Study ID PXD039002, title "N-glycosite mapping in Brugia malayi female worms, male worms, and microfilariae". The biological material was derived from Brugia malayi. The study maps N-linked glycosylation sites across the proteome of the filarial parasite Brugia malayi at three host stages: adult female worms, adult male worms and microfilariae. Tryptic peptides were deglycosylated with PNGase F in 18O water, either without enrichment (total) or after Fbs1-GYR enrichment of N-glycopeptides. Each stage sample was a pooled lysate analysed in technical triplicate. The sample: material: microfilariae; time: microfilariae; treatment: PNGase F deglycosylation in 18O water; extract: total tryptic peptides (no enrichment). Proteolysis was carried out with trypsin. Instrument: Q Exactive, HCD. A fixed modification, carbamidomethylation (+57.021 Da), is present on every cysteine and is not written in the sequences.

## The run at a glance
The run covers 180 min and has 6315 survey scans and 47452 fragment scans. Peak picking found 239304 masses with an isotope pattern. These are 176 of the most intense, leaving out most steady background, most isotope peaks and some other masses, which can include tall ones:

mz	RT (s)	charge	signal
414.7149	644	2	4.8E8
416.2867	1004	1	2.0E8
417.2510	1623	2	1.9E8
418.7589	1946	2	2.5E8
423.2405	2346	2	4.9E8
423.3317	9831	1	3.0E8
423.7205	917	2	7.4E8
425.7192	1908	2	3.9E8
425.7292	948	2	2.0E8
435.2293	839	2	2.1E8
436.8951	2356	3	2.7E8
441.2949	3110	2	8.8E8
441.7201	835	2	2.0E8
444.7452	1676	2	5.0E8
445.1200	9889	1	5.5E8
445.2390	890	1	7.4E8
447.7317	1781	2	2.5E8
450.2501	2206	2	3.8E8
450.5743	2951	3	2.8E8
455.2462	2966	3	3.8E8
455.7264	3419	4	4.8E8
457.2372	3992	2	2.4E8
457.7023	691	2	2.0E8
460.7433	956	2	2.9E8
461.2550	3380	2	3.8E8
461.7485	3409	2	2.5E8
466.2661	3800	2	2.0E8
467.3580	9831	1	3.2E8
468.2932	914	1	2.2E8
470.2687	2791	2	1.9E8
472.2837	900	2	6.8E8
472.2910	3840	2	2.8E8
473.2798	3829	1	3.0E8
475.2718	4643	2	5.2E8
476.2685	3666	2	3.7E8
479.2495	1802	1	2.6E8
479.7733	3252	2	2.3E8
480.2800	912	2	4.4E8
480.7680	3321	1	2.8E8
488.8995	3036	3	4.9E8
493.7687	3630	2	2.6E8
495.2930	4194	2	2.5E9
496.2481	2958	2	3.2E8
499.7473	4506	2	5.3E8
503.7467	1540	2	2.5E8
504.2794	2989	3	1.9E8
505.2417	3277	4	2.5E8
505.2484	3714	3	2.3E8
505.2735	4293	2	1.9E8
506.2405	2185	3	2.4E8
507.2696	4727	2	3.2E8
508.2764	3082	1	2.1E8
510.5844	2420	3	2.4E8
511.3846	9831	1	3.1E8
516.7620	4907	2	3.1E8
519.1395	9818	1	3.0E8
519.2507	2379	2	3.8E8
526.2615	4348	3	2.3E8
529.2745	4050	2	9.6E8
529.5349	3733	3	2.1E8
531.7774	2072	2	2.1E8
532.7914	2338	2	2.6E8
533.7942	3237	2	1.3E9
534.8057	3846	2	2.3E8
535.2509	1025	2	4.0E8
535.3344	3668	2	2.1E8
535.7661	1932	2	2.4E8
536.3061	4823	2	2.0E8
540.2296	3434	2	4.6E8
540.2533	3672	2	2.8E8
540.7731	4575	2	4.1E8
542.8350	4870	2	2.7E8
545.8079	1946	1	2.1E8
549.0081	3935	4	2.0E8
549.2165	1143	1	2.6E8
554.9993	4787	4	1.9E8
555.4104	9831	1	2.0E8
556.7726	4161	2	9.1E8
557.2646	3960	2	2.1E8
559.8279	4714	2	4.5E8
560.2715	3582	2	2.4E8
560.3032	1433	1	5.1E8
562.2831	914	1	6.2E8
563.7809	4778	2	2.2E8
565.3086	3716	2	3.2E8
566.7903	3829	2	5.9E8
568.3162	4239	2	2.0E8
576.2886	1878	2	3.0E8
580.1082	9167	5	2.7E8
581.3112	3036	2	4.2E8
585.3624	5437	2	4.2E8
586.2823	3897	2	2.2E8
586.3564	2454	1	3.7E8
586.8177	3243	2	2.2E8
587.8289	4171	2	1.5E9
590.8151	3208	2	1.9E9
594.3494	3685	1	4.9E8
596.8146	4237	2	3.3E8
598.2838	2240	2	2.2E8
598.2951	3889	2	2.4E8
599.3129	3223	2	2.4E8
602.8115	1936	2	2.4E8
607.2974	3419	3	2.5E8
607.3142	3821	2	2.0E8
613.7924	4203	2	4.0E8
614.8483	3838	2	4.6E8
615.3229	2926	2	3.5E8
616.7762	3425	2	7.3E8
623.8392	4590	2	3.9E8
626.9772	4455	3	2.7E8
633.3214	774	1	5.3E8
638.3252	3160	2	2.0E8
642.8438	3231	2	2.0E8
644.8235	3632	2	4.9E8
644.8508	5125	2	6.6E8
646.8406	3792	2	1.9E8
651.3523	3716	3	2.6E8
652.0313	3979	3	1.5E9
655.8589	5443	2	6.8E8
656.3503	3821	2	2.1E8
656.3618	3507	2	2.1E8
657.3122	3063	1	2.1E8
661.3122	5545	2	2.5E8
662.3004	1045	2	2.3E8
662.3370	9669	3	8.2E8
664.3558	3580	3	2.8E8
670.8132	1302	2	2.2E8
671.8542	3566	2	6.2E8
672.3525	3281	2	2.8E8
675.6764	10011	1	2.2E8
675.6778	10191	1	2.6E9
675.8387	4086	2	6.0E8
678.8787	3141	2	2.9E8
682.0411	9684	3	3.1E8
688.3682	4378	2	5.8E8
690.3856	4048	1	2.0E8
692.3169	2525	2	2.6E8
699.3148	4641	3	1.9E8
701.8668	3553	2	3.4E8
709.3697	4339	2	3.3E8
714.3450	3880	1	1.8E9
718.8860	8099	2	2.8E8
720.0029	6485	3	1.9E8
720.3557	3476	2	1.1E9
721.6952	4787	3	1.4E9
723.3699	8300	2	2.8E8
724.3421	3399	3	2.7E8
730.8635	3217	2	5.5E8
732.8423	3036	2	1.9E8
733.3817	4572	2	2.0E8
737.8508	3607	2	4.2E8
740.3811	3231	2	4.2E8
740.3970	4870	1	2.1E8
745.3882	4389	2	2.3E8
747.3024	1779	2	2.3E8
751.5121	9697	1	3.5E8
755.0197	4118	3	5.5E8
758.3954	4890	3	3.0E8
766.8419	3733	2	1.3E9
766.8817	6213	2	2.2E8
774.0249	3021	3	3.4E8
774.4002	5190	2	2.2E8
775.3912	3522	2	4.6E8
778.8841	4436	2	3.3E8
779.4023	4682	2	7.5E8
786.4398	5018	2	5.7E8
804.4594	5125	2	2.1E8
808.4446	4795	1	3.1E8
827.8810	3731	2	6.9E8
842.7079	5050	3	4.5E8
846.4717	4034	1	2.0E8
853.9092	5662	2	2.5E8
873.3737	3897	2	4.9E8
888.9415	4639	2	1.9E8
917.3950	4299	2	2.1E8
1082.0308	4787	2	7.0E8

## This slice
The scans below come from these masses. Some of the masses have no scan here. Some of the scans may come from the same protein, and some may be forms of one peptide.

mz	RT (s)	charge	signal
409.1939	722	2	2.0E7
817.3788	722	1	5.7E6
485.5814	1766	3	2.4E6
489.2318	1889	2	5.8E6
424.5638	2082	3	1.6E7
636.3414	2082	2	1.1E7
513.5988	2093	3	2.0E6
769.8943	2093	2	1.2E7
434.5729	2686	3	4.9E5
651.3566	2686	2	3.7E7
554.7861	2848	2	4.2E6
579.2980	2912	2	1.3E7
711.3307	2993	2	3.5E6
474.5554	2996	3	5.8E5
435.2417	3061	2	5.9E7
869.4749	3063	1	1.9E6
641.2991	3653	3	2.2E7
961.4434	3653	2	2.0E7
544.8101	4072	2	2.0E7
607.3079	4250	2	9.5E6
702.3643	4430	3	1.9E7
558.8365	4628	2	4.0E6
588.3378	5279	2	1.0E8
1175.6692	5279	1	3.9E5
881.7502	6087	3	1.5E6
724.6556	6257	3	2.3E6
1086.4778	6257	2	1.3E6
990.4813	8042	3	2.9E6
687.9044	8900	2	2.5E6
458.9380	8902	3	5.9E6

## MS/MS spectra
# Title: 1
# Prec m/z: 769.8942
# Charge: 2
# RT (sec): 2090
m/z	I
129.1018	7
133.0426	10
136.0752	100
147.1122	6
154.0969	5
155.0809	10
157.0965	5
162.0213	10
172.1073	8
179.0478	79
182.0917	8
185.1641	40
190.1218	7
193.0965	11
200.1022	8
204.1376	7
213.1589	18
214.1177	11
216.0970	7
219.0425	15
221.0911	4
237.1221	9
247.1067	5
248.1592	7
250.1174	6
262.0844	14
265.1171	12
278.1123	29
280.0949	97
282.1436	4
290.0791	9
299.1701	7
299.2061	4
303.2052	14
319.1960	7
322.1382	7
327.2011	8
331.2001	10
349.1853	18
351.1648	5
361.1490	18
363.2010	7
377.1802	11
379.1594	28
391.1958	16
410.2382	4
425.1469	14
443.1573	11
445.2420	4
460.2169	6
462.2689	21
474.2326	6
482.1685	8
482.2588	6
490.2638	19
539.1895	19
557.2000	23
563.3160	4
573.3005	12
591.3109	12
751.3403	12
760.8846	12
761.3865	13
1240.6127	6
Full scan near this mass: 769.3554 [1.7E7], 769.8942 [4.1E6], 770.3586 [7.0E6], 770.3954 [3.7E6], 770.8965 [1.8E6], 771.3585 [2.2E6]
Labelled peaks: y1-H2O 129.1018, imm(Y) 136.0752, y1 147.1122, a2 172.1073, b2-H2O 182.0917, b2 200.1022, y2 248.1592, b3-NH3 282.1436, b3 299.1701, y3 319.1960, y4 482.2588, p-H2O++ 760.8846, p-H2O++ iso1 761.3865, y11 1240.6127
ID: QAVTNSQNTLYATK
Assignment confidence: 90%
Close rivals: nothing close

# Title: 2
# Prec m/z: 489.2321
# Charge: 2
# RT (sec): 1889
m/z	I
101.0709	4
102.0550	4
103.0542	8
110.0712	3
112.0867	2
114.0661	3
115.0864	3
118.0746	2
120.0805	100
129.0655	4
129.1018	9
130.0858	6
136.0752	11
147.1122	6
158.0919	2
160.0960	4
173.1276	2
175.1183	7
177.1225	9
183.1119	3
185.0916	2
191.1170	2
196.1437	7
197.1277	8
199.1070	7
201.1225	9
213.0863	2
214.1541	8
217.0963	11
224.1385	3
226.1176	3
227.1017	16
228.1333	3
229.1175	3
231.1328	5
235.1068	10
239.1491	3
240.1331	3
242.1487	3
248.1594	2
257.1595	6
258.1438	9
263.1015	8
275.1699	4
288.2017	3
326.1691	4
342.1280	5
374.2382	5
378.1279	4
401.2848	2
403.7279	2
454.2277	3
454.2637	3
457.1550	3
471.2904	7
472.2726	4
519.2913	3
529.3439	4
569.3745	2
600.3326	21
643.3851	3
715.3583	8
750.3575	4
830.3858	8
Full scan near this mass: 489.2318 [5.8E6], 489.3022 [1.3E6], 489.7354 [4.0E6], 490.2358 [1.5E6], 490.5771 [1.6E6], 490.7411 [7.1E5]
Labelled peaks: imm(Q) 101.0709, imm(E) 102.0550, imm(F) 120.0805, y1-H2O 129.1018, y1-NH3 130.0858, y1 147.1122, int(DP-CO) 185.0916, int(PE-CO) 199.1070, int(EV-CO) 201.1225, int(DP) 213.0863, int(PE) 227.1017, int(VQ) 228.1333, int(EV) 229.1175, a2 235.1068, y2-H2O 257.1595, y2-NH3 258.1438, b2 263.1015, y2 275.1699, int(PEV) 326.1691, int(DPE) 342.1280, y3 374.2382, b3 378.1279, int(PEVQ) 454.2277, int(DDPE) 457.1550, y5 600.3326, y6 715.3583, y7 830.3858
ID: FDDPEVQK
Assignment confidence: 99%
Close rivals: nothing close

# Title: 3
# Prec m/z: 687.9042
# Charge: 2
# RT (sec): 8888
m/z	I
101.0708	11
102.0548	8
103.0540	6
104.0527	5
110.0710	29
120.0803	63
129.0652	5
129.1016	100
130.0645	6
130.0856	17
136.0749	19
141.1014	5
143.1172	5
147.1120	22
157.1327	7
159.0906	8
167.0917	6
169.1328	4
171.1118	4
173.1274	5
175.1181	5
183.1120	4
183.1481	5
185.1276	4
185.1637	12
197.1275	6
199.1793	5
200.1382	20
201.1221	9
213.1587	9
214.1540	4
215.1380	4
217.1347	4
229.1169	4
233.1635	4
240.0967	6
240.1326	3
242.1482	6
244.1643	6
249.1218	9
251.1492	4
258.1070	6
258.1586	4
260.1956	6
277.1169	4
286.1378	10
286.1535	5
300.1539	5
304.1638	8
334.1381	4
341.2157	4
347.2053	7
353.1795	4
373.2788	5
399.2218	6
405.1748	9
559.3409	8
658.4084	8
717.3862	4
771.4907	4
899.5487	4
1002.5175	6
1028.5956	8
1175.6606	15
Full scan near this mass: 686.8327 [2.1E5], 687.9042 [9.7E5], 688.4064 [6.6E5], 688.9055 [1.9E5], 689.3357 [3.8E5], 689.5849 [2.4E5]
Labelled peaks: imm(Q) 101.0708, imm(E) 102.0548, imm(F) 120.0803, y1-H2O 129.1016, y1-NH3 130.0856, y1 147.1120, b2-NH3 183.1120, b2 200.1382, y2 260.1956, int(VAD) 286.1378, int(ADL) 300.1539, int(QLV) 341.2157, b3 347.2053, y3 373.2788, int(LVAD) 399.2218, int(FEQ) 405.1748, y5 559.3409, y6 658.4084, b6 717.3862, y7 771.4907, y8 899.5487, b9 1002.5175, y9 1028.5956, y10 1175.6606
ID: AKFEQLVADLIK
Assignment confidence: 99%
Close rivals: nothing close

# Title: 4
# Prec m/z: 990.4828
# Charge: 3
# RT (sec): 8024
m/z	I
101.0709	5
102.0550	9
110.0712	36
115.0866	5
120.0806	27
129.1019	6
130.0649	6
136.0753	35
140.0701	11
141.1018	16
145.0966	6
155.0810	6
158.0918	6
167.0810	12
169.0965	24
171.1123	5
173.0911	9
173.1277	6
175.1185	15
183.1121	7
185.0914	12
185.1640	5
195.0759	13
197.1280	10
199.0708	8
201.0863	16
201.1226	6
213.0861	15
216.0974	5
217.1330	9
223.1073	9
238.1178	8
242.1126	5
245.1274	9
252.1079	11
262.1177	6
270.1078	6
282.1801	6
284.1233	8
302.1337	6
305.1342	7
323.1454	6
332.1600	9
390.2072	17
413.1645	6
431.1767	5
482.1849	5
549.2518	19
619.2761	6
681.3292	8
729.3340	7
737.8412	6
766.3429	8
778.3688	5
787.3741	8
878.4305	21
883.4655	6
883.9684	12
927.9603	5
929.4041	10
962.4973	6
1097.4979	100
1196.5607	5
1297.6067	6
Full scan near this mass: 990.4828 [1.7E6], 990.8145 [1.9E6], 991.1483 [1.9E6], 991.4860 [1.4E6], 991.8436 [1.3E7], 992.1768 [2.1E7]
Labelled peaks: imm(Q) 101.0709, a1 102.0550, imm(H) 110.0712, imm(F) 120.0806, imm(Y) 136.0753, int(PA-CO) 141.1018, int(TA-CO) 145.0966, int(TA-H2O) 155.0810, y1-NH3 158.0918, int(PA) 169.0965, int(LG) 171.1123, int(TA) 173.0911, int(TV-CO) 173.1277, y1 175.1185, int(TV-H2O) 183.1121, int(VP) 197.1280, int(AE) 201.0863, int(TV) 201.1226, b2-H2O 213.0861, int(SQ) 216.0974, int(HN) 252.1079, int(FN) 262.1177, b3-H2O 284.1233, b3 302.1337, int(HNA) 323.1454, int(PAY) 332.1600, y3 390.2072, b4-H2O 413.1645, b4 431.1767, y9++ 549.2518, y5 619.2761, b14-NH3++ 729.3340, b14++ 737.8412, y6 766.3429, b15-H2O++ 778.3688, b15++ 787.3741, b17-H2O++ 878.4305, b18-H2O++ 927.9603, y7 929.4041, y9 1097.4979, y10 1196.5607, y11 1297.6067
ID: ETAESYLGTTVHNAVVTVPAYFNDSQR
Assignment confidence: 90%
Close rivals: nothing close

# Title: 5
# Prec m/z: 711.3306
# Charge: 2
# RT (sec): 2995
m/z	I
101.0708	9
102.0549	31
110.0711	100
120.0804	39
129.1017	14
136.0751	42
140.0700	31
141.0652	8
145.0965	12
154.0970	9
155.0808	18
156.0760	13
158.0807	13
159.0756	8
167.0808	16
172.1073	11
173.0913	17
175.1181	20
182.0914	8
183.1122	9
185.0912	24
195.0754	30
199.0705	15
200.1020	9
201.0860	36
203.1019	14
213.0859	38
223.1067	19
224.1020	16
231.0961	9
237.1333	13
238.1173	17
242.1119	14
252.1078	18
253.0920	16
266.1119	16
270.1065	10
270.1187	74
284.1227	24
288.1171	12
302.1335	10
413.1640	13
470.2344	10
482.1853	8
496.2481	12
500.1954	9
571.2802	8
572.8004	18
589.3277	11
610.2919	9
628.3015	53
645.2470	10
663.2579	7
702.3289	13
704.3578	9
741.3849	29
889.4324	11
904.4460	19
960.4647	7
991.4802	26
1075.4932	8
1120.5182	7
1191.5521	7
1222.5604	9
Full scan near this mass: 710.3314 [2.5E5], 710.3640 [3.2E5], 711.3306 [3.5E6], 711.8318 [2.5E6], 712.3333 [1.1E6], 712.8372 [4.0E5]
Labelled peaks: a1 102.0549, imm(H) 110.0711, imm(Y) 136.0751, int(GT-H2O) 141.0652, int(TA-CO) 145.0965, int(TA-H2O) 155.0808, int(GT) 159.0756, int(TA) 173.0913, int(AE) 201.0860, a2 203.1019, b2-H2O 213.0859, b2 231.0961, int(VH) 237.1333, y2-H2O 252.1078, y2-NH3 253.0920, int(AES-H2O) 270.1065, y2 270.1187, b3-H2O 284.1227, int(AES) 288.1171, b3 302.1335, b4-H2O 413.1640, y4 470.2344, y9++ 496.2481, b5-H2O 500.1954, y5 571.2802, y6-H2O 610.2919, y6 628.3015, b6-H2O 663.2579, p-H2O++ 702.3289, y7 741.3849, y8 904.4460, y9 991.4802, y10 1120.5182, y11 1191.5521
ID: ETAESYLGTTVHN
Assignment confidence: 99%
Close rivals: nothing close

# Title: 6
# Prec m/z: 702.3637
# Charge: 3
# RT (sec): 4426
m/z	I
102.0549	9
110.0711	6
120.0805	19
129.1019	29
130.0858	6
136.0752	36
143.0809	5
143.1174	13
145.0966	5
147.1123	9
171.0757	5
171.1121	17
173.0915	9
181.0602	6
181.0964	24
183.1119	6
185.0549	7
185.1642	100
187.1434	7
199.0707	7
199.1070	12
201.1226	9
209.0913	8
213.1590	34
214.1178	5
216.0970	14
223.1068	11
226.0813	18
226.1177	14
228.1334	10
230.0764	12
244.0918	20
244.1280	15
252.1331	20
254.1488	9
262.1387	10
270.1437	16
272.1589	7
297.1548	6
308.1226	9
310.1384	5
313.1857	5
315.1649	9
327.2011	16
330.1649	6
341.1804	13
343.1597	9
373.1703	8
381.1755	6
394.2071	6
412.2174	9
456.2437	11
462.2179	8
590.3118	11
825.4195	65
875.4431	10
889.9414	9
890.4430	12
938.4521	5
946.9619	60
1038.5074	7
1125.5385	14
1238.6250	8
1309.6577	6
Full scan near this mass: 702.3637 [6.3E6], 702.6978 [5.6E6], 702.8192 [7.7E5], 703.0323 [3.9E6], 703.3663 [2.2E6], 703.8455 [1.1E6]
Labelled peaks: imm(E) 102.0549, y1-H2O 129.1019, y1-NH3 130.0858, imm(Y) 136.0752, int(AA) 143.0809, int(GL-CO) 143.1174, int(TA-CO) 145.0966, y1 147.1123, int(GL) 171.1121, int(TA) 173.0915, int(PT-H2O) 181.0964, int(LS-H2O) 183.1119, a2 185.1642, int(PT) 199.1070, int(LS) 201.1226, b2 213.1590, int(AAA) 214.1178, int(NE-CO) 216.0970, int(NE-H2O) 226.0813, int(IN) 228.1334, int(NE) 244.0918, y2-H2O 244.1280, int(PTA-H2O) 252.1331, int(ALS-H2O) 254.1488, y2 262.1387, int(PTA) 270.1437, int(ALS) 272.1589, int(SYG) 308.1226, int(DKA) 315.1649, b3 327.2011, int(PTAA) 341.1804, y3-H2O 373.1703, int(PTAAA) 412.2174, b4 456.2437, y4 462.2179, y5 590.3118, y16++ 825.4195, y8 875.4431, y17++ 889.9414, y17++ iso1 890.4430, y18-NH3++ 938.4521, y18++ 946.9619, y9 1038.5074, y10 1125.5385, y11 1238.6250, y12 1309.6577
ID: VINEPTAAALSYGLDKAEDK
Assignment confidence: 99%
Close rivals: nothing close

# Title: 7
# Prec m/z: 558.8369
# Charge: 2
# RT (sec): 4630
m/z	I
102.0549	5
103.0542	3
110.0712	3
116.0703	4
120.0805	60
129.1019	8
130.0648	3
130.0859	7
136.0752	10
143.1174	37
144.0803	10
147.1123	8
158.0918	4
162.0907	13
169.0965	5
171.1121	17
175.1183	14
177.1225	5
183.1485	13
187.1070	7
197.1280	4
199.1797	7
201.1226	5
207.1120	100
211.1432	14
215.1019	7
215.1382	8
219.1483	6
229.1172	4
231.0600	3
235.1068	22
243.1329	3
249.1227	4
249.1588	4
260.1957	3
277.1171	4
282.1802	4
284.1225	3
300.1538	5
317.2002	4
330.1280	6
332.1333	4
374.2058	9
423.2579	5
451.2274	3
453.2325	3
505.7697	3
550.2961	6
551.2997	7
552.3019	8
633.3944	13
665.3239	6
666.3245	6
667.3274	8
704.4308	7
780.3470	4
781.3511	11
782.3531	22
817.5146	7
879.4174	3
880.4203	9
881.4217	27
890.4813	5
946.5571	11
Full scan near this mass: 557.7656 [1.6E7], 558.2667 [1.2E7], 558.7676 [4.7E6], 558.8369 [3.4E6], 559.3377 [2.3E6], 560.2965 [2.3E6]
Labelled peaks: imm(E) 102.0549, y1-H2O 129.1019, y1-NH3 130.0859, imm(Y) 136.0752, a2 143.1174, y1 147.1123, b2 171.1121, y2 260.1957, int(LAP) 282.1802, b3 300.1538, y5++ 317.2002, int(PLY) 374.2058, y3 423.2579, y5 633.3944, y6 704.4308, y7 817.5146, y8 946.5571
ID: AVELAPLYLK
Assignment confidence: 99%
Close rivals: nothing close

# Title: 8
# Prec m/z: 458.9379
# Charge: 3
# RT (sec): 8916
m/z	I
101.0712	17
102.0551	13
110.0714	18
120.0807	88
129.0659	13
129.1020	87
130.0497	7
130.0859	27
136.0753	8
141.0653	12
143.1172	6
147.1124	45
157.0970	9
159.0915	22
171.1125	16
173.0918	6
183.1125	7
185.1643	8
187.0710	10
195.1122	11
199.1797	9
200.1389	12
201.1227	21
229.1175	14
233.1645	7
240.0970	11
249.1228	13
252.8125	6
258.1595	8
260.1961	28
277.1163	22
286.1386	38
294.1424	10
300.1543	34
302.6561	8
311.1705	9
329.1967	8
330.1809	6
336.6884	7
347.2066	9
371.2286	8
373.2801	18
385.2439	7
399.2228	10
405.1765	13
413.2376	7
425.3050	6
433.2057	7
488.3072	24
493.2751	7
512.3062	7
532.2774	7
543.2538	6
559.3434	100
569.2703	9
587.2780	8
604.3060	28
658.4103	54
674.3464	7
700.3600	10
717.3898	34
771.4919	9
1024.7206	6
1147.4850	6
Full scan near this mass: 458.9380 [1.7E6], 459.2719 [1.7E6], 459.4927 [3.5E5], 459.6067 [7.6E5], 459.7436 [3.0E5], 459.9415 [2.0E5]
The same neutral mass as scan 3, at another charge and at about the same time. The peaks in common include scan 3's b3, b6, y1, y2, y3, y5, y6 and y7.
Labelled peaks: imm(Q) 101.0712, imm(E) 102.0551, imm(F) 120.0807, y1-H2O 129.1020, y1-NH3 130.0859, int(VA-CO) 143.1172, y1 147.1124, int(VA) 171.1125, b2-NH3 183.1125, int(AD) 187.0710, b2 200.1389, int(DL-CO) 201.1227, int(DL) 229.1175, int(FE-CO) 249.1228, y2 260.1961, int(FE) 277.1163, int(VAD) 286.1386, b5-NH3++ 294.1424, int(ADL) 300.1543, b5++ 302.6561, b3-H2O 329.1967, b3-NH3 330.1809, b3 347.2066, y3 373.2801, int(LVAD) 399.2228, int(FEQ) 405.1765, int(ADLI) 413.2376, y4 488.3072, y5 559.3434, b5-NH3 587.2780, b5 604.3060, y6 658.4103, b6-NH3 700.3600, b6 717.3898, y7 771.4919
ID: AKFEQLVADLIK
Assignment confidence: 99%
Close rivals: nothing close

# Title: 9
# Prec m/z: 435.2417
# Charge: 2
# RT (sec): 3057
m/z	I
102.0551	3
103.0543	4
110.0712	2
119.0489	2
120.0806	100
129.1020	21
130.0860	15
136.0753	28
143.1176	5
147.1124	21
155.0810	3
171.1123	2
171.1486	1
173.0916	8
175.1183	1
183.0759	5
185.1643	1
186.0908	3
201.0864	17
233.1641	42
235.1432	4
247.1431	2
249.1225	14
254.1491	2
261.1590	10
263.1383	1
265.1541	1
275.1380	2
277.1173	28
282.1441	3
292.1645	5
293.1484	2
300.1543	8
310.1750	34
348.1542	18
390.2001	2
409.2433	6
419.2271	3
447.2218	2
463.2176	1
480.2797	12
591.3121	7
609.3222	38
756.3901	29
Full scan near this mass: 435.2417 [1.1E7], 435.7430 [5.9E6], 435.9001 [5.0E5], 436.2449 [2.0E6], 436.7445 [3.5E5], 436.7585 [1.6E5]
Labelled peaks: imm(E) 102.0551, imm(F) 120.0806, y1-H2O 129.1020, y1-NH3 130.0860, imm(Y) 136.0753, int(AV-CO) 143.1176, y1 147.1124, int(AV) 171.1123, int(EA-CO) 173.0916, int(EA-H2O) 183.0759, int(EA) 201.0864, a2 233.1641, int(VY-CO) 235.1432, int(FE-CO) 249.1225, b2 261.1590, int(VY) 263.1383, int(FE) 277.1173, int(EAV-H2O) 282.1441, y2-H2O 292.1645, y2-NH3 293.1484, int(EAV) 300.1543, y2 310.1750, int(FEA) 348.1542, b3 390.2001, y3 409.2433, int(FEAV) 447.2218, int(EAVY) 463.2176, y4 480.2797, y5-H2O 591.3121, y5 609.3222, y6 756.3901
ID: LFEAVYK
Assignment confidence: 98%
Close rivals: nothing close

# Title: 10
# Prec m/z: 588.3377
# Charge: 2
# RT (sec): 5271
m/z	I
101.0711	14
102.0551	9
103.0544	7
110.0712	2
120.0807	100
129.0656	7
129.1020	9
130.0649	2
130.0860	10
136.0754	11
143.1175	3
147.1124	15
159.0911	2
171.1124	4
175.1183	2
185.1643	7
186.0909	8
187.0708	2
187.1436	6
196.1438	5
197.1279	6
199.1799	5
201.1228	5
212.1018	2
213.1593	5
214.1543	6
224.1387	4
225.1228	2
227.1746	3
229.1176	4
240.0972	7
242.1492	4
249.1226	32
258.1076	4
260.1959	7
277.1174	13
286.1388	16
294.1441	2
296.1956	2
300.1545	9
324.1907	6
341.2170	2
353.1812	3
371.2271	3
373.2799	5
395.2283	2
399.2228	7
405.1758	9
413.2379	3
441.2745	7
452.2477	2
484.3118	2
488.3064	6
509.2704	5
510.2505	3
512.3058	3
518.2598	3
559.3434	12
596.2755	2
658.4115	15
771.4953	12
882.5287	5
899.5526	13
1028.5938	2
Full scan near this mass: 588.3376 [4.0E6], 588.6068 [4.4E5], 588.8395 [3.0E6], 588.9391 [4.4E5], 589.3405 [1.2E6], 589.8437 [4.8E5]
Relative to scan 8, the neutral mass is about 199.13 Da lighter. Recurring here: that scan's y1, y2, y3, y4, y5, y6 and y7. Shifted by that mass: scan 8's b5 to 405.1758 (b3 here), b6 to 518.2598 (b4 here).
Labelled peaks: imm(Q) 101.0711, imm(E) 102.0551, imm(F) 120.0807, y1-H2O 129.1020, y1-NH3 130.0860, int(VA-CO) 143.1175, y1 147.1124, int(VA) 171.1124, int(LV-CO) 185.1643, int(AD) 187.0708, int(LI-CO) 199.1799, int(DL-CO) 201.1228, int(LV) 213.1593, int(QL-CO) 214.1543, int(LI) 227.1746, int(DL) 229.1176, int(EQ-H2O) 240.0972, int(QL) 242.1492, a2 249.1226, int(EQ) 258.1076, y2 260.1959, b2 277.1174, int(VAD) 286.1388, int(ADL) 300.1545, int(QLV) 341.2170, y3 373.2799, int(LVAD) 399.2228, b3 405.1758, int(ADLI) 413.2379, y8-H2O++ 441.2745, y4 488.3064, b4 518.2598, y5 559.3434, y6 658.4115, y7 771.4953, y8-NH3 882.5287, y8 899.5526, y9 1028.5938
ID: FEQLVADLIK
Assignment confidence: 99%
Close rivals: nothing close

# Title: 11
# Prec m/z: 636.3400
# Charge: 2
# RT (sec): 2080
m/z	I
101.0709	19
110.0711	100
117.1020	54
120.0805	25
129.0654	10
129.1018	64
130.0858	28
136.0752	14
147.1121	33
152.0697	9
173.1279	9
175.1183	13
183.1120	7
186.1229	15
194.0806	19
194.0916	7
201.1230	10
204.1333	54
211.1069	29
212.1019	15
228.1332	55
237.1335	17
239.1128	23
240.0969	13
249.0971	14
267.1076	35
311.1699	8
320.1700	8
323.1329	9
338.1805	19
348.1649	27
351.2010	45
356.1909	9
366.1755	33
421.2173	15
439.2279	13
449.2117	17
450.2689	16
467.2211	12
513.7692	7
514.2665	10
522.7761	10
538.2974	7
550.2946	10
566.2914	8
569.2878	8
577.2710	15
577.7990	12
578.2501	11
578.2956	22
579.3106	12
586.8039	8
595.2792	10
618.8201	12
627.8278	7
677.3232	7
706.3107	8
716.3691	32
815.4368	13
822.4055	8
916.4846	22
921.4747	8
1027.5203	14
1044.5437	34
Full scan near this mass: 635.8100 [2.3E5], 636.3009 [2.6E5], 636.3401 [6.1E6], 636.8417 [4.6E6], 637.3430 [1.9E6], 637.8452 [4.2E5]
Labelled peaks: imm(Q) 101.0709, imm(H) 110.0711, imm(F) 120.0805, y1-H2O 129.1018, y1-NH3 130.0858, y1 147.1121, int(TV-CO) 173.1279, int(TV-H2O) 183.1120, y2-H2O 186.1229, int(TV) 201.1230, y2 204.1333, b2-NH3 211.1069, b2 228.1332, int(VH) 237.1335, int(HE-CO) 239.1128, int(HE-H2O) 249.0971, int(HE) 267.1076, b3-H2O 338.1805, int(VHE-H2O) 348.1649, y3 351.2010, b3 356.1909, int(VHE) 366.1755, b4-H2O 439.2279, y4 450.2689, int(TVHE) 467.2211, y9-H2O++ 513.7692, y9-NH3++ 514.2665, y9++ 522.7761, b5-H2O 538.2974, y10-H2O++ 577.7990, y10-NH3++ 578.2956, y5 579.3106, y10++ 586.8039, p-NH3++ 627.8278, y6 716.3691, y7 815.4368, b7 822.4055, y8 916.4846, b8 921.4747, y9-NH3 1027.5203, y9 1044.5437
ID: VQQTVHEVFGK
Assignment confidence: 99%
Close rivals: nothing close

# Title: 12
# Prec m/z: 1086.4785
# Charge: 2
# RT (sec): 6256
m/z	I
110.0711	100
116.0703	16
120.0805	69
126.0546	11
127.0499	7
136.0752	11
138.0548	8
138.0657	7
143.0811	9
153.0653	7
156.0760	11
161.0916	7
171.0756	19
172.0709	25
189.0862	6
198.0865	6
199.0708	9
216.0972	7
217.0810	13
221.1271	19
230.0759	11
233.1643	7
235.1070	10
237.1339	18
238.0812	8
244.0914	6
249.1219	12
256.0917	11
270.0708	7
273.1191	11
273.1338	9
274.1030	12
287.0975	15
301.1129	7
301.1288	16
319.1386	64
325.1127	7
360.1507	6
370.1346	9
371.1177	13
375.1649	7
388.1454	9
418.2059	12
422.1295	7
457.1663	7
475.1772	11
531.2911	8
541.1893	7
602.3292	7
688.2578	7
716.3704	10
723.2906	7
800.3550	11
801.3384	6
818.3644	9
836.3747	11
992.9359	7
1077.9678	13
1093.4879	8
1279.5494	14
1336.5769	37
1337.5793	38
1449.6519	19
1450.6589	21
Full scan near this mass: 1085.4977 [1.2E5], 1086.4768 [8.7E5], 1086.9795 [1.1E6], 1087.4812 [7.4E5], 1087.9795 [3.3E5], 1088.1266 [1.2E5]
Labelled peaks: imm(H) 110.0711, imm(F) 120.0805, imm(Y) 136.0752, a2 161.0916, b2-H2O 171.0756, int(NG) 172.0709, b2 189.0862, int(TN-H2O) 198.0865, int(DT-H2O) 199.0708, int(TN) 216.0972, int(DT) 217.0810, int(TF-CO) 221.1271, int(DN) 230.0759, int(VH) 237.1339, int(GGE) 244.0914, int(TF) 249.1219, int(GDT-H2O) 256.0917, int(TNG) 273.1191, int(GDT) 274.1030, int(NGD) 287.0975, int(DNA) 301.1129, y2-H2O 301.1288, y2 319.1386, b4 360.1507, int(TNGD) 388.1454, y3 418.2059, b5-H2O 457.1663, b5 475.1772, y4 531.2911, y5 602.3292, y6 716.3704, b7 723.2906, b8-H2O 818.3644, b8 836.3747, p-NH3++ 1077.9678, y9 1093.4879, y11 1279.5494, y12 1336.5769, y12 iso1 1337.5793, y13 1449.6519, y13 iso1 1450.6589
ID: STNGDTFLGGEDFDNALVHY
Assignment confidence: 99%
Close rivals: nothing close

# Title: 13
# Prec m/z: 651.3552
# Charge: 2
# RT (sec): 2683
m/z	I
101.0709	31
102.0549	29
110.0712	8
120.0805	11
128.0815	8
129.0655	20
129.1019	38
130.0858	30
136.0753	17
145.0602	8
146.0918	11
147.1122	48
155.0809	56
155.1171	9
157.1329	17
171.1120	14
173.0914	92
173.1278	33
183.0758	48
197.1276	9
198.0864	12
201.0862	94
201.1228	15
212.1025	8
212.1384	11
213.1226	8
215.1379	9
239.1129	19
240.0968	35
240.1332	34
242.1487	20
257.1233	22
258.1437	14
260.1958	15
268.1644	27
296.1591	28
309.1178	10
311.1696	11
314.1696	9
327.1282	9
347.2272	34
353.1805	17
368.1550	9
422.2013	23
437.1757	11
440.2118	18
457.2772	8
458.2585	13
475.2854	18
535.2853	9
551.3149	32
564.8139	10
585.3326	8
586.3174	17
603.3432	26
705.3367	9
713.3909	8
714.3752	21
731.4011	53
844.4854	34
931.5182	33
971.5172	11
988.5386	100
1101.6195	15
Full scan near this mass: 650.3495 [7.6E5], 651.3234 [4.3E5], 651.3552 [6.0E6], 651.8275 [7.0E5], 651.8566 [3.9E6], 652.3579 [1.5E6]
Labelled peaks: imm(Q) 101.0709, a1 102.0549, y1-H2O 129.1019, y1-NH3 130.0858, int(GS) 145.0602, y1 147.1122, int(IG) 171.1120, a2 173.0914, int(SL-CO) 173.1278, b2-H2O 183.0758, b2 201.0862, int(SL) 201.1228, int(IGS-H2O) 240.1332, int(LQ) 242.1487, int(QQ) 257.1233, int(IGS) 258.1437, y2 260.1958, b3-H2O 296.1591, b3 314.1696, y3 347.2272, b4-H2O 353.1805, b5-H2O 440.2118, y4-H2O 457.2772, y4-NH3 458.2585, y4 475.2854, y10++ 551.3149, y5-H2O 585.3326, y5-NH3 586.3174, y5 603.3432, y6-H2O 713.3909, y6-NH3 714.3752, y6 731.4011, y7 844.4854, y8 931.5182, y9-NH3 971.5172, y9 988.5386, y10 1101.6195
ID: EAIGSLQQQSLK
Assignment confidence: 99%
Close rivals: nothing close

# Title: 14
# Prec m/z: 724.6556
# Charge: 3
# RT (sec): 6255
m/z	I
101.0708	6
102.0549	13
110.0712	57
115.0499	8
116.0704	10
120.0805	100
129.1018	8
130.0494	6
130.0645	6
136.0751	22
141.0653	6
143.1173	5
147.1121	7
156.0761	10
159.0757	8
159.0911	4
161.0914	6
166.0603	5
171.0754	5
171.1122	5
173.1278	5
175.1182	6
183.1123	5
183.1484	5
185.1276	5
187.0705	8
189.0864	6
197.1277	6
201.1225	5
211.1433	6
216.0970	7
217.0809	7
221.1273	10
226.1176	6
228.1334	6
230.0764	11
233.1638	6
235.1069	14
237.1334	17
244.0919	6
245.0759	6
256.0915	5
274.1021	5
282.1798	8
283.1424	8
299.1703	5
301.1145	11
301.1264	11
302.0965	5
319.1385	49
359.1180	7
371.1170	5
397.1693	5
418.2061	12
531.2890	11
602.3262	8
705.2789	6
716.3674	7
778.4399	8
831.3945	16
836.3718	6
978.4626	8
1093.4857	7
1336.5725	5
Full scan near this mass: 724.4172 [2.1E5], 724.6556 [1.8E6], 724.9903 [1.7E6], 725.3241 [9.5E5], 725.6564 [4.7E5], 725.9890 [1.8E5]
Same neutral mass as scan 12, at another charge and at about the same time. The peaks in common include scan 12's b8, y2, y3, y4, y5, y6, y9 and y12.
Labelled peaks: imm(E) 102.0549, imm(H) 110.0712, int(GG) 115.0499, imm(F) 120.0805, imm(Y) 136.0751, int(LG-CO) 143.1173, int(GE-CO) 159.0757, a2 161.0914, b2-H2O 171.0754, int(LG) 171.1122, int(AL) 185.1276, int(GE) 187.0705, b2 189.0864, int(TN) 216.0970, int(DT) 217.0809, int(LGG) 228.1334, int(DN) 230.0764, int(VH) 237.1334, int(GGE) 244.0919, int(ED) 245.0759, int(GDT-H2O) 256.0915, int(GDT) 274.1021, int(NAL) 299.1703, int(DNA) 301.1145, y2-H2O 301.1264, int(GED) 302.0965, y2 319.1385, int(GGED) 359.1180, y3 418.2061, y4 531.2890, y5 602.3262, b7-H2O 705.2789, y6 716.3674, y7 831.3945, b8 836.3718, y8 978.4626, y9 1093.4857, y12 1336.5725
ID: STNGDTFLGGEDFDNALVHY
Assignment confidence: 99%
Close rivals: nothing close

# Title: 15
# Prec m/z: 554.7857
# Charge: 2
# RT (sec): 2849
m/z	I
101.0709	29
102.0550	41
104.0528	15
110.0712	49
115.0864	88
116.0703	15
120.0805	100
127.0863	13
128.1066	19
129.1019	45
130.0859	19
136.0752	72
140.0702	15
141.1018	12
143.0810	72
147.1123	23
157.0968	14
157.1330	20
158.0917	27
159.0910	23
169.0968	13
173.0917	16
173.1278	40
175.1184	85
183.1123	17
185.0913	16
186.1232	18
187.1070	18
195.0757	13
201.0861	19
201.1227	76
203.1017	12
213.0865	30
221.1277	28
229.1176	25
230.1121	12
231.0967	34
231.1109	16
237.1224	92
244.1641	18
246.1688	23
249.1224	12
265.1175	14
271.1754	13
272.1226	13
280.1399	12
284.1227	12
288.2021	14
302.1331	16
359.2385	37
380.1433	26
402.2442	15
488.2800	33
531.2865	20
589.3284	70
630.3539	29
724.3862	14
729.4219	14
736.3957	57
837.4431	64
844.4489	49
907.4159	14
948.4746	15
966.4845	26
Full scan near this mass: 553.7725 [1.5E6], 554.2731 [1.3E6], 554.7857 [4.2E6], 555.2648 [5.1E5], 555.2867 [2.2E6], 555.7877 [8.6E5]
Labelled peaks: imm(E) 102.0550, a2 115.0864, imm(F) 120.0805, b2 143.0810, y1-NH3 158.0917, y1 175.1184, y2-NH3 271.1754, b3 272.1226, int(AET-H2O) 284.1227, y2 288.2021, int(AET) 302.1331, y3 359.2385, y4 488.2800, y5 589.3284, y6 736.3957, y7 837.4431, y8-H2O 948.4746, y8 966.4845
ID: AAETFTEAIR
Assignment confidence: 99%
Close rivals: nothing close

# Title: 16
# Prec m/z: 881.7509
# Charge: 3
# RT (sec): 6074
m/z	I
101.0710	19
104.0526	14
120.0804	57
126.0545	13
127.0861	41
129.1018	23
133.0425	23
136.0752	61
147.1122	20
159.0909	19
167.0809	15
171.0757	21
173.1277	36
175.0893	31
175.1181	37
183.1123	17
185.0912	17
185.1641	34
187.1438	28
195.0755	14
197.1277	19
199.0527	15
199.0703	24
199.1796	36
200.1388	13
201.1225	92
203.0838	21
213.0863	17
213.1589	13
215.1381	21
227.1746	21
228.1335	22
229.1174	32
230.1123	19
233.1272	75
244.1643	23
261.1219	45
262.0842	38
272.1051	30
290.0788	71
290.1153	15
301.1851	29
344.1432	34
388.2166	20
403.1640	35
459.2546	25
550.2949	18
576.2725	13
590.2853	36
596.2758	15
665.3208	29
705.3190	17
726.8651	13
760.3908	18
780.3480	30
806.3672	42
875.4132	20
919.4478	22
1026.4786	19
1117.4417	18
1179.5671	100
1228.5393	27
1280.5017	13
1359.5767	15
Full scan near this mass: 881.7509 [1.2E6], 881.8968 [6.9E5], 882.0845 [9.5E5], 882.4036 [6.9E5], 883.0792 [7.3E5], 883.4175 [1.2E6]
Labelled peaks: imm(Q) 101.0710, imm(M) 104.0526, y1-H2O 129.1018, a1 133.0425, imm(Y) 136.0752, y1 147.1122, y2 244.1643, a2 262.0842, b2 290.0788, y3 301.1851, y4 388.2166, b3 403.1640, y5 459.2546, y11++ 590.2853, y7 705.3190, y14++ 760.3908, y8 806.3672, p-H2O+++ 875.4132, y9 919.4478, y11 1179.5671
ID: CELSSTTQTDINLPYLTMDASGPK with an M+1 precursor
Assignment confidence: 99%
Close rivals: nothing close

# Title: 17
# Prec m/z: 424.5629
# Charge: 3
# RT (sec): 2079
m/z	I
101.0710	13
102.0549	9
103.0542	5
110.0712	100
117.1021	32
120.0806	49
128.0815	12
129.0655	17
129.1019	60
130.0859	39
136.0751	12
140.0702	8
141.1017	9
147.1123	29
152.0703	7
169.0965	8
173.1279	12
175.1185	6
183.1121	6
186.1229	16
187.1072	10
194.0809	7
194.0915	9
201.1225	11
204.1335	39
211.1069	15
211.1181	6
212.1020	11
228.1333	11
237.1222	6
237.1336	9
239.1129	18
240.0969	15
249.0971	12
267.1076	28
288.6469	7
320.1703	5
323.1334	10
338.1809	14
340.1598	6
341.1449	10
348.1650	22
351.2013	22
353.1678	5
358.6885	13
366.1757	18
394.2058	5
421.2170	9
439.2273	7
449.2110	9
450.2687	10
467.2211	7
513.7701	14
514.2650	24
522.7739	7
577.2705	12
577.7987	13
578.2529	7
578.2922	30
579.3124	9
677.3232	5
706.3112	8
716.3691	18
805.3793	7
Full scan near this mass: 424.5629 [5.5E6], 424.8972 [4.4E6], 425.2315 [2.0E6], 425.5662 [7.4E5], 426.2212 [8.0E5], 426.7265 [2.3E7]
Same neutral mass as scan 11, at another charge and at about the same time. Recurring here: scan 11's b2, y1, y2, y3, y4, y5, y6 and y9++.
Labelled peaks: imm(Q) 101.0710, imm(E) 102.0549, imm(H) 110.0712, imm(F) 120.0806, y1-H2O 129.1019, y1-NH3 130.0859, y1 147.1123, int(TV-CO) 173.1279, int(TV-H2O) 183.1121, y2-H2O 186.1229, y2-NH3 187.1072, int(TV) 201.1225, y2 204.1335, b2-NH3 211.1069, b2 228.1333, int(VH) 237.1336, int(HE-CO) 239.1129, int(HE-H2O) 249.0971, int(HE) 267.1076, b3-H2O 338.1809, int(VHE-H2O) 348.1650, y3 351.2013, y6++ 358.6885, int(VHE) 366.1757, b4-H2O 439.2273, y4 450.2687, int(TVHE) 467.2211, y9-H2O++ 513.7701, y9-NH3++ 514.2650, y9++ 522.7739, y10-H2O++ 577.7987, y10-NH3++ 578.2922, y5 579.3124, y6 716.3691, b7-NH3 805.3793
ID: VQQTVHEVFGK
Assignment confidence: 99%
Close rivals: nothing close

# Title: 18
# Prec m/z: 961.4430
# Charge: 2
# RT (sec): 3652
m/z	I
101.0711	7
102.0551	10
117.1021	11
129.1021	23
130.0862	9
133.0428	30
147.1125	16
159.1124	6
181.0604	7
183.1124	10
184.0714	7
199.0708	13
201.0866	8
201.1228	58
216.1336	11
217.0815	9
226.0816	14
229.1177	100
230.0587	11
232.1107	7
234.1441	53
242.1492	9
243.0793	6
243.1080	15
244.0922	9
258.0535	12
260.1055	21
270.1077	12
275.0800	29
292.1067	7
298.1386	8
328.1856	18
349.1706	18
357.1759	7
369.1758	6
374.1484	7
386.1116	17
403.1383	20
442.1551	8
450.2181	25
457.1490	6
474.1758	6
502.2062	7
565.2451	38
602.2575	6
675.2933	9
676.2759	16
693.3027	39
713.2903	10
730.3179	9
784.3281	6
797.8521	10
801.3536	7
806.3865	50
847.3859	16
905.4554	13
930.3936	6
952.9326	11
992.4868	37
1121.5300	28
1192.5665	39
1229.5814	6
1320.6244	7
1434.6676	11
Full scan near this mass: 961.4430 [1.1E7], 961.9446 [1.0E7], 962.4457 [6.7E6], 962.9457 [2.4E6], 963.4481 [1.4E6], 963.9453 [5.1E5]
Labelled peaks: imm(Q) 101.0711, imm(E) 102.0551, y1-H2O 129.1021, y1-NH3 130.0862, imm(C(cam)) 133.0428, y1 147.1125, int(ES-H2O) 199.0708, int(AE) 201.0866, a2 201.1228, y2-H2O 216.1336, int(ES) 217.0815, b2 229.1177, int(VC-CO) 232.1107, y2 234.1441, int(IQ) 242.1492, int(NQ) 243.1080, int(QD) 244.0922, int(VC) 260.1055, int(CN) 275.0800, b3 328.1856, y3 349.1706, int(IQD) 357.1759, int(VCN) 374.1484, int(CNQ) 403.1383, y4 450.2181, int(CNQA) 474.1758, int(VCNQ) 502.2062, y5 565.2451, b5 602.2575, y6-H2O 675.2933, y6-NH3 676.2759, y6 693.3027, b6-NH3 713.2903, b6 730.3179, b7-NH3 784.3281, y14++ 797.8521, b7 801.3536, y7 806.3865, y15++ 847.3859, y8 905.4554, b8 930.3936, p-NH3++ 952.9326, y9 992.4868, y10 1121.5300, y11 1192.5665, b11 1229.5814, y12 1320.6244, y13 1434.6676
ID: VEVCNQAESVIQDTDSK
Assignment confidence: 99%
Close rivals: nothing close

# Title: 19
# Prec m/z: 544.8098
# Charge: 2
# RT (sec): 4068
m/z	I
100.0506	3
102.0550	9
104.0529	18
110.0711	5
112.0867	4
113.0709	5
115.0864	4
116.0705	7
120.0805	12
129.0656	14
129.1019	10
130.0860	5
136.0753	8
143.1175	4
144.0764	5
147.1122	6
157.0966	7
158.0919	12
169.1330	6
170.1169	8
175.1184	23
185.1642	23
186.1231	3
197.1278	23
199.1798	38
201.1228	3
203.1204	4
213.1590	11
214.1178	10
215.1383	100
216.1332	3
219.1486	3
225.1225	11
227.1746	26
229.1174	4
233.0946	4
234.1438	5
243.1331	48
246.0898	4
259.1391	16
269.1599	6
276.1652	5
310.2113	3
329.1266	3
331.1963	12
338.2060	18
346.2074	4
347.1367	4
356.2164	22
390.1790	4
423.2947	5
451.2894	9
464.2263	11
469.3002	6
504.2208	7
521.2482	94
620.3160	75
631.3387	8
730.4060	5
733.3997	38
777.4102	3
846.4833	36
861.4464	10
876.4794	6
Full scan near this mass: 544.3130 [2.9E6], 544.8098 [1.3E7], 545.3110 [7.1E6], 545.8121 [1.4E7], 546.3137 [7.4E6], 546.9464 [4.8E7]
Labelled peaks: a1 102.0550, imm(M) 104.0529, imm(R-NH3) 112.0867, int(VG-CO) 129.1019, int(VG) 157.0966, y1-NH3 158.0919, y1 175.1184, int(LV-CO) 185.1642, int(IL-CO) 199.1798, int(LV) 213.1590, int(VGG) 214.1178, a2 215.1383, b2-H2O 225.1225, int(IL) 227.1746, int(MT) 233.0946, b2 243.1331, int(GGM) 246.0898, y2-NH3 259.1391, y2 276.1652, b3-H2O 338.2060, int(GGMT) 347.1367, b3 356.2164, y3-NH3 390.1790, b4-H2O 451.2894, y4 464.2263, b4 469.3002, y5-NH3 504.2208, y5 521.2482, y6 620.3160, y7 733.3997, y8 846.4833
ID: EILLVGGMTR
Assignment confidence: 99%
Close rivals: nothing close

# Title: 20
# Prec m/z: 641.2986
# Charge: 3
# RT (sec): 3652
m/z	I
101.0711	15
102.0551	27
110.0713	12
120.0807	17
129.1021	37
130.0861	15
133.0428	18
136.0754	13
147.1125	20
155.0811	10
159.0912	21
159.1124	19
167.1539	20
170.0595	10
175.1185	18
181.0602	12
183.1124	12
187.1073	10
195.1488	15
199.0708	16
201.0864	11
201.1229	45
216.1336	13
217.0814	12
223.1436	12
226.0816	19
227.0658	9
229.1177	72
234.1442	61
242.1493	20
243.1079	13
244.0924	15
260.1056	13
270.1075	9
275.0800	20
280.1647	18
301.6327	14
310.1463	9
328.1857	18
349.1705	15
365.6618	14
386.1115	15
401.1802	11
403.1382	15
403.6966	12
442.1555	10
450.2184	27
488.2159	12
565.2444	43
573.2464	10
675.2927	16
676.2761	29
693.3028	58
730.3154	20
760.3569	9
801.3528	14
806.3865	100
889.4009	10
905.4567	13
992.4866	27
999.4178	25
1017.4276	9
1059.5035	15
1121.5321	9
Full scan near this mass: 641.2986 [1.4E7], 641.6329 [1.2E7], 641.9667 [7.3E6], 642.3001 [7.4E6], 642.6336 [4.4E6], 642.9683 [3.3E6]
Same neutral mass as scan 18, in a different charge state and at about the same time. The peaks in common include that scan's y3, y4, y5, y6, y7, y8, y9 and y10.
Labelled peaks: imm(Q) 101.0711, imm(E) 102.0551, y1-H2O 129.1021, y1-NH3 130.0861, imm(C(cam)) 133.0428, y1 147.1125, int(SV-CO) 159.1124, int(SV) 187.1073, int(ES-H2O) 199.0708, int(AE) 201.0864, a2 201.1229, y2-H2O 216.1336, int(ES) 217.0814, b2 229.1177, y2 234.1442, int(IQ) 242.1493, int(NQ) 243.1079, int(QD) 244.0924, int(VC) 260.1056, int(CN) 275.0800, b3 328.1857, y3 349.1705, int(CNQ) 403.1382, y7++ 403.6966, y4 450.2184, b4 488.2159, y5 565.2444, y6-H2O 675.2927, y6-NH3 676.2761, y6 693.3028, b6 730.3154, b7 801.3528, y7 806.3865, y8 905.4567, y9 992.4866, b9-H2O 999.4178, b9 1017.4276, y10 1121.5321
ID: VEVCNQAESVIQDTDSK
Assignment confidence: 99%
Close rivals: nothing close

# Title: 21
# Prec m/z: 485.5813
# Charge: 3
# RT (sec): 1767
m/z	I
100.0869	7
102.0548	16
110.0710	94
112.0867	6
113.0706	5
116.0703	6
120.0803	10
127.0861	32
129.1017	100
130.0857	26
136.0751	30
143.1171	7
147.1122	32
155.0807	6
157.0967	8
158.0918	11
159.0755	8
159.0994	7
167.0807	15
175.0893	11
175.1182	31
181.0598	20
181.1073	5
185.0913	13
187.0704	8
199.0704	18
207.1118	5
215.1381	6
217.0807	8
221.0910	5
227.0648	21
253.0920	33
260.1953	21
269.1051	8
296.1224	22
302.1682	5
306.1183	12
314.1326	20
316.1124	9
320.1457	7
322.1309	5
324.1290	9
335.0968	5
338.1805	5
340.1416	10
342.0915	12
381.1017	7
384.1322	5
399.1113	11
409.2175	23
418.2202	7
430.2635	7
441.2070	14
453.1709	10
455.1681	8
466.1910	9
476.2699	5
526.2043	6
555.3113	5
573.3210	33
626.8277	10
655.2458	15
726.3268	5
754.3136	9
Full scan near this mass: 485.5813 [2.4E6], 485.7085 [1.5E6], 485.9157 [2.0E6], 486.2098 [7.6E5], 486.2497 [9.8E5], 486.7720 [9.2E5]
Labelled peaks: imm(E) 102.0548, imm(H) 110.0710, y1-H2O 129.1017, y1-NH3 130.0857, y1 147.1122, a2 175.0893, y2 260.1953, int(PSE-H2O) 296.1224, int(PSE) 314.1326, int(DAE) 316.1124, b3-H2O 322.1309, int(HDA) 324.1290, b3 340.1416, int(MHD) 384.1322, y11+++ 418.2202, int(HDAE) 453.1709, b4 455.1681, y4 476.2699, b5 526.2043, y5-H2O 555.3113, y5 573.3210, y11++ 626.8277, b6 655.2458, b7 754.3136
ID: AMHDAEVKPSEIK
Assignment confidence: 99%
Close rivals: nothing close

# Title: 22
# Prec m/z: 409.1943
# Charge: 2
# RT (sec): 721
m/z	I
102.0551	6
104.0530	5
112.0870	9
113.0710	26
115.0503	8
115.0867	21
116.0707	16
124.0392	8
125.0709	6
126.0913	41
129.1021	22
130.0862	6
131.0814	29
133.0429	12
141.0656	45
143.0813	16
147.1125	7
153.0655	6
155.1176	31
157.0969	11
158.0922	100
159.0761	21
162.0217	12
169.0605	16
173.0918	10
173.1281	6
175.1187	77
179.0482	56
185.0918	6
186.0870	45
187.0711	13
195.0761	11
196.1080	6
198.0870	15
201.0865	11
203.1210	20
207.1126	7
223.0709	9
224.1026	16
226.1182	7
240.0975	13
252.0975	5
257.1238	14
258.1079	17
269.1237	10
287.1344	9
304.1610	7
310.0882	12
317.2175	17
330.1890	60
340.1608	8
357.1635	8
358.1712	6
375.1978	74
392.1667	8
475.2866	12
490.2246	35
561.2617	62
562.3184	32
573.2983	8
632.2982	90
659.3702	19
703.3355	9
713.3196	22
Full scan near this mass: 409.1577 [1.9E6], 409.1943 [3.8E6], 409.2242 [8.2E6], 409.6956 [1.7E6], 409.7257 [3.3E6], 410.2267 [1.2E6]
Labelled peaks: imm(E) 102.0551, imm(R-NH3) 112.0870, int(AA-CO) 115.0867, int(AA) 143.0813, a2 158.0922, int(AD-CO) 159.0761, b2-NH3 169.0605, int(AE-CO) 173.0918, y1 175.1187, b2 186.0870, int(AD) 187.0711, int(AE) 201.0865, b3-NH3 240.0975, b3 257.1238, int(AAD) 258.1079, y2-NH3 287.1344, y2 304.1610, y3-NH3 358.1712, y3 375.1978, y4 490.2246, y5 561.2617, y6 632.2982, y7 703.3355
ID: NAAADAER
Assignment confidence: 99%
Close rivals: nothing close

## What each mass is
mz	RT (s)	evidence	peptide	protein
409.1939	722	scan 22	NAAADAER	bma-hsp-6
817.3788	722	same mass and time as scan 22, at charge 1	NAAADAER	bma-hsp-6
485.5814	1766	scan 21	AMHDAEVKPSEIK	bma-hsp-6
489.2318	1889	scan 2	FDDPEVQK	bma-hsp-6
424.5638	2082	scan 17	VQQTVHEVFGK	bma-hsp-6
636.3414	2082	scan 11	VQQTVHEVFGK	bma-hsp-6
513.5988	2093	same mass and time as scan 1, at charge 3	QAVTNSQNTLYATK	bma-hsp-6
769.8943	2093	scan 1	QAVTNSQNTLYATK	bma-hsp-6
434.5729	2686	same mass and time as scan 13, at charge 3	EAIGSLQQQSLK	bma-hsp-6
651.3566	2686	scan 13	EAIGSLQQQSLK	bma-hsp-6
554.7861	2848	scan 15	AAETFTEAIR	Bm9184, isoform f (A0A1I9G0S9)
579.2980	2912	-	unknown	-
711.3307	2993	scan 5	ETAESYLGTTVHN	bma-hsp-6
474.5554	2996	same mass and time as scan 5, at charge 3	ETAESYLGTTVHN	bma-hsp-6
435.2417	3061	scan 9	LFEAVYK	bma-hsp-6
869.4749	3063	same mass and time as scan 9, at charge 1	LFEAVYK	bma-hsp-6
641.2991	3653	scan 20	VEVCNQAESVIQDTDSK	bma-hsp-6
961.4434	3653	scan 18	VEVCNQAESVIQDTDSK	bma-hsp-6
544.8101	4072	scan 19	EILLVGGMTR	bma-hsp-6
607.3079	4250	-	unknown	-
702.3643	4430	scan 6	VINEPTAAALSYGLDKAEDK	bma-hsp-6
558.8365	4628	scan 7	AVELAPLYLK	Bm9184, isoform f (A0A1I9G0S9)
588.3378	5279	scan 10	FEQLVADLIK	bma-hsp-6
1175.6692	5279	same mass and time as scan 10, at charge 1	FEQLVADLIK	bma-hsp-6
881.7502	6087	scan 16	CELSSTTQTDINLPYLTMDASGPK with an M+1 precursor	bma-hsp-6
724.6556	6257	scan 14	STNGDTFLGGEDFDNALVHY	bma-hsp-6
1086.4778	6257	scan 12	STNGDTFLGGEDFDNALVHY	bma-hsp-6
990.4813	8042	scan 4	ETAESYLGTTVHNAVVTVPAYFNDSQR	bma-hsp-6
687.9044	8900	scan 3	AKFEQLVADLIK	bma-hsp-6
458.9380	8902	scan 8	AKFEQLVADLIK	bma-hsp-6

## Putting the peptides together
- Scans 1, 2, 3, 4, 5, 6, 8, 9, 10, 11, 12, 13, 14, 16, 17, 18, 19, 20, 21 and 22: 16 peptides of Bm13662, isoform a (bma-hsp-6, A0A0H5S7C6). These scans cover residues 96-109, 116-123, 164-190, 207-226, 254-273, 305-328, 337-348, 357-379, 383-393, 556-563, 567-583 and 623-641 of its 669 residues.
- Scans 7 and 15: 2 peptides of Bm9184, isoform f (Bm9184, A0A1I9G0S9). These scans cover residues 86-95 and 132-141 of its 582 residues.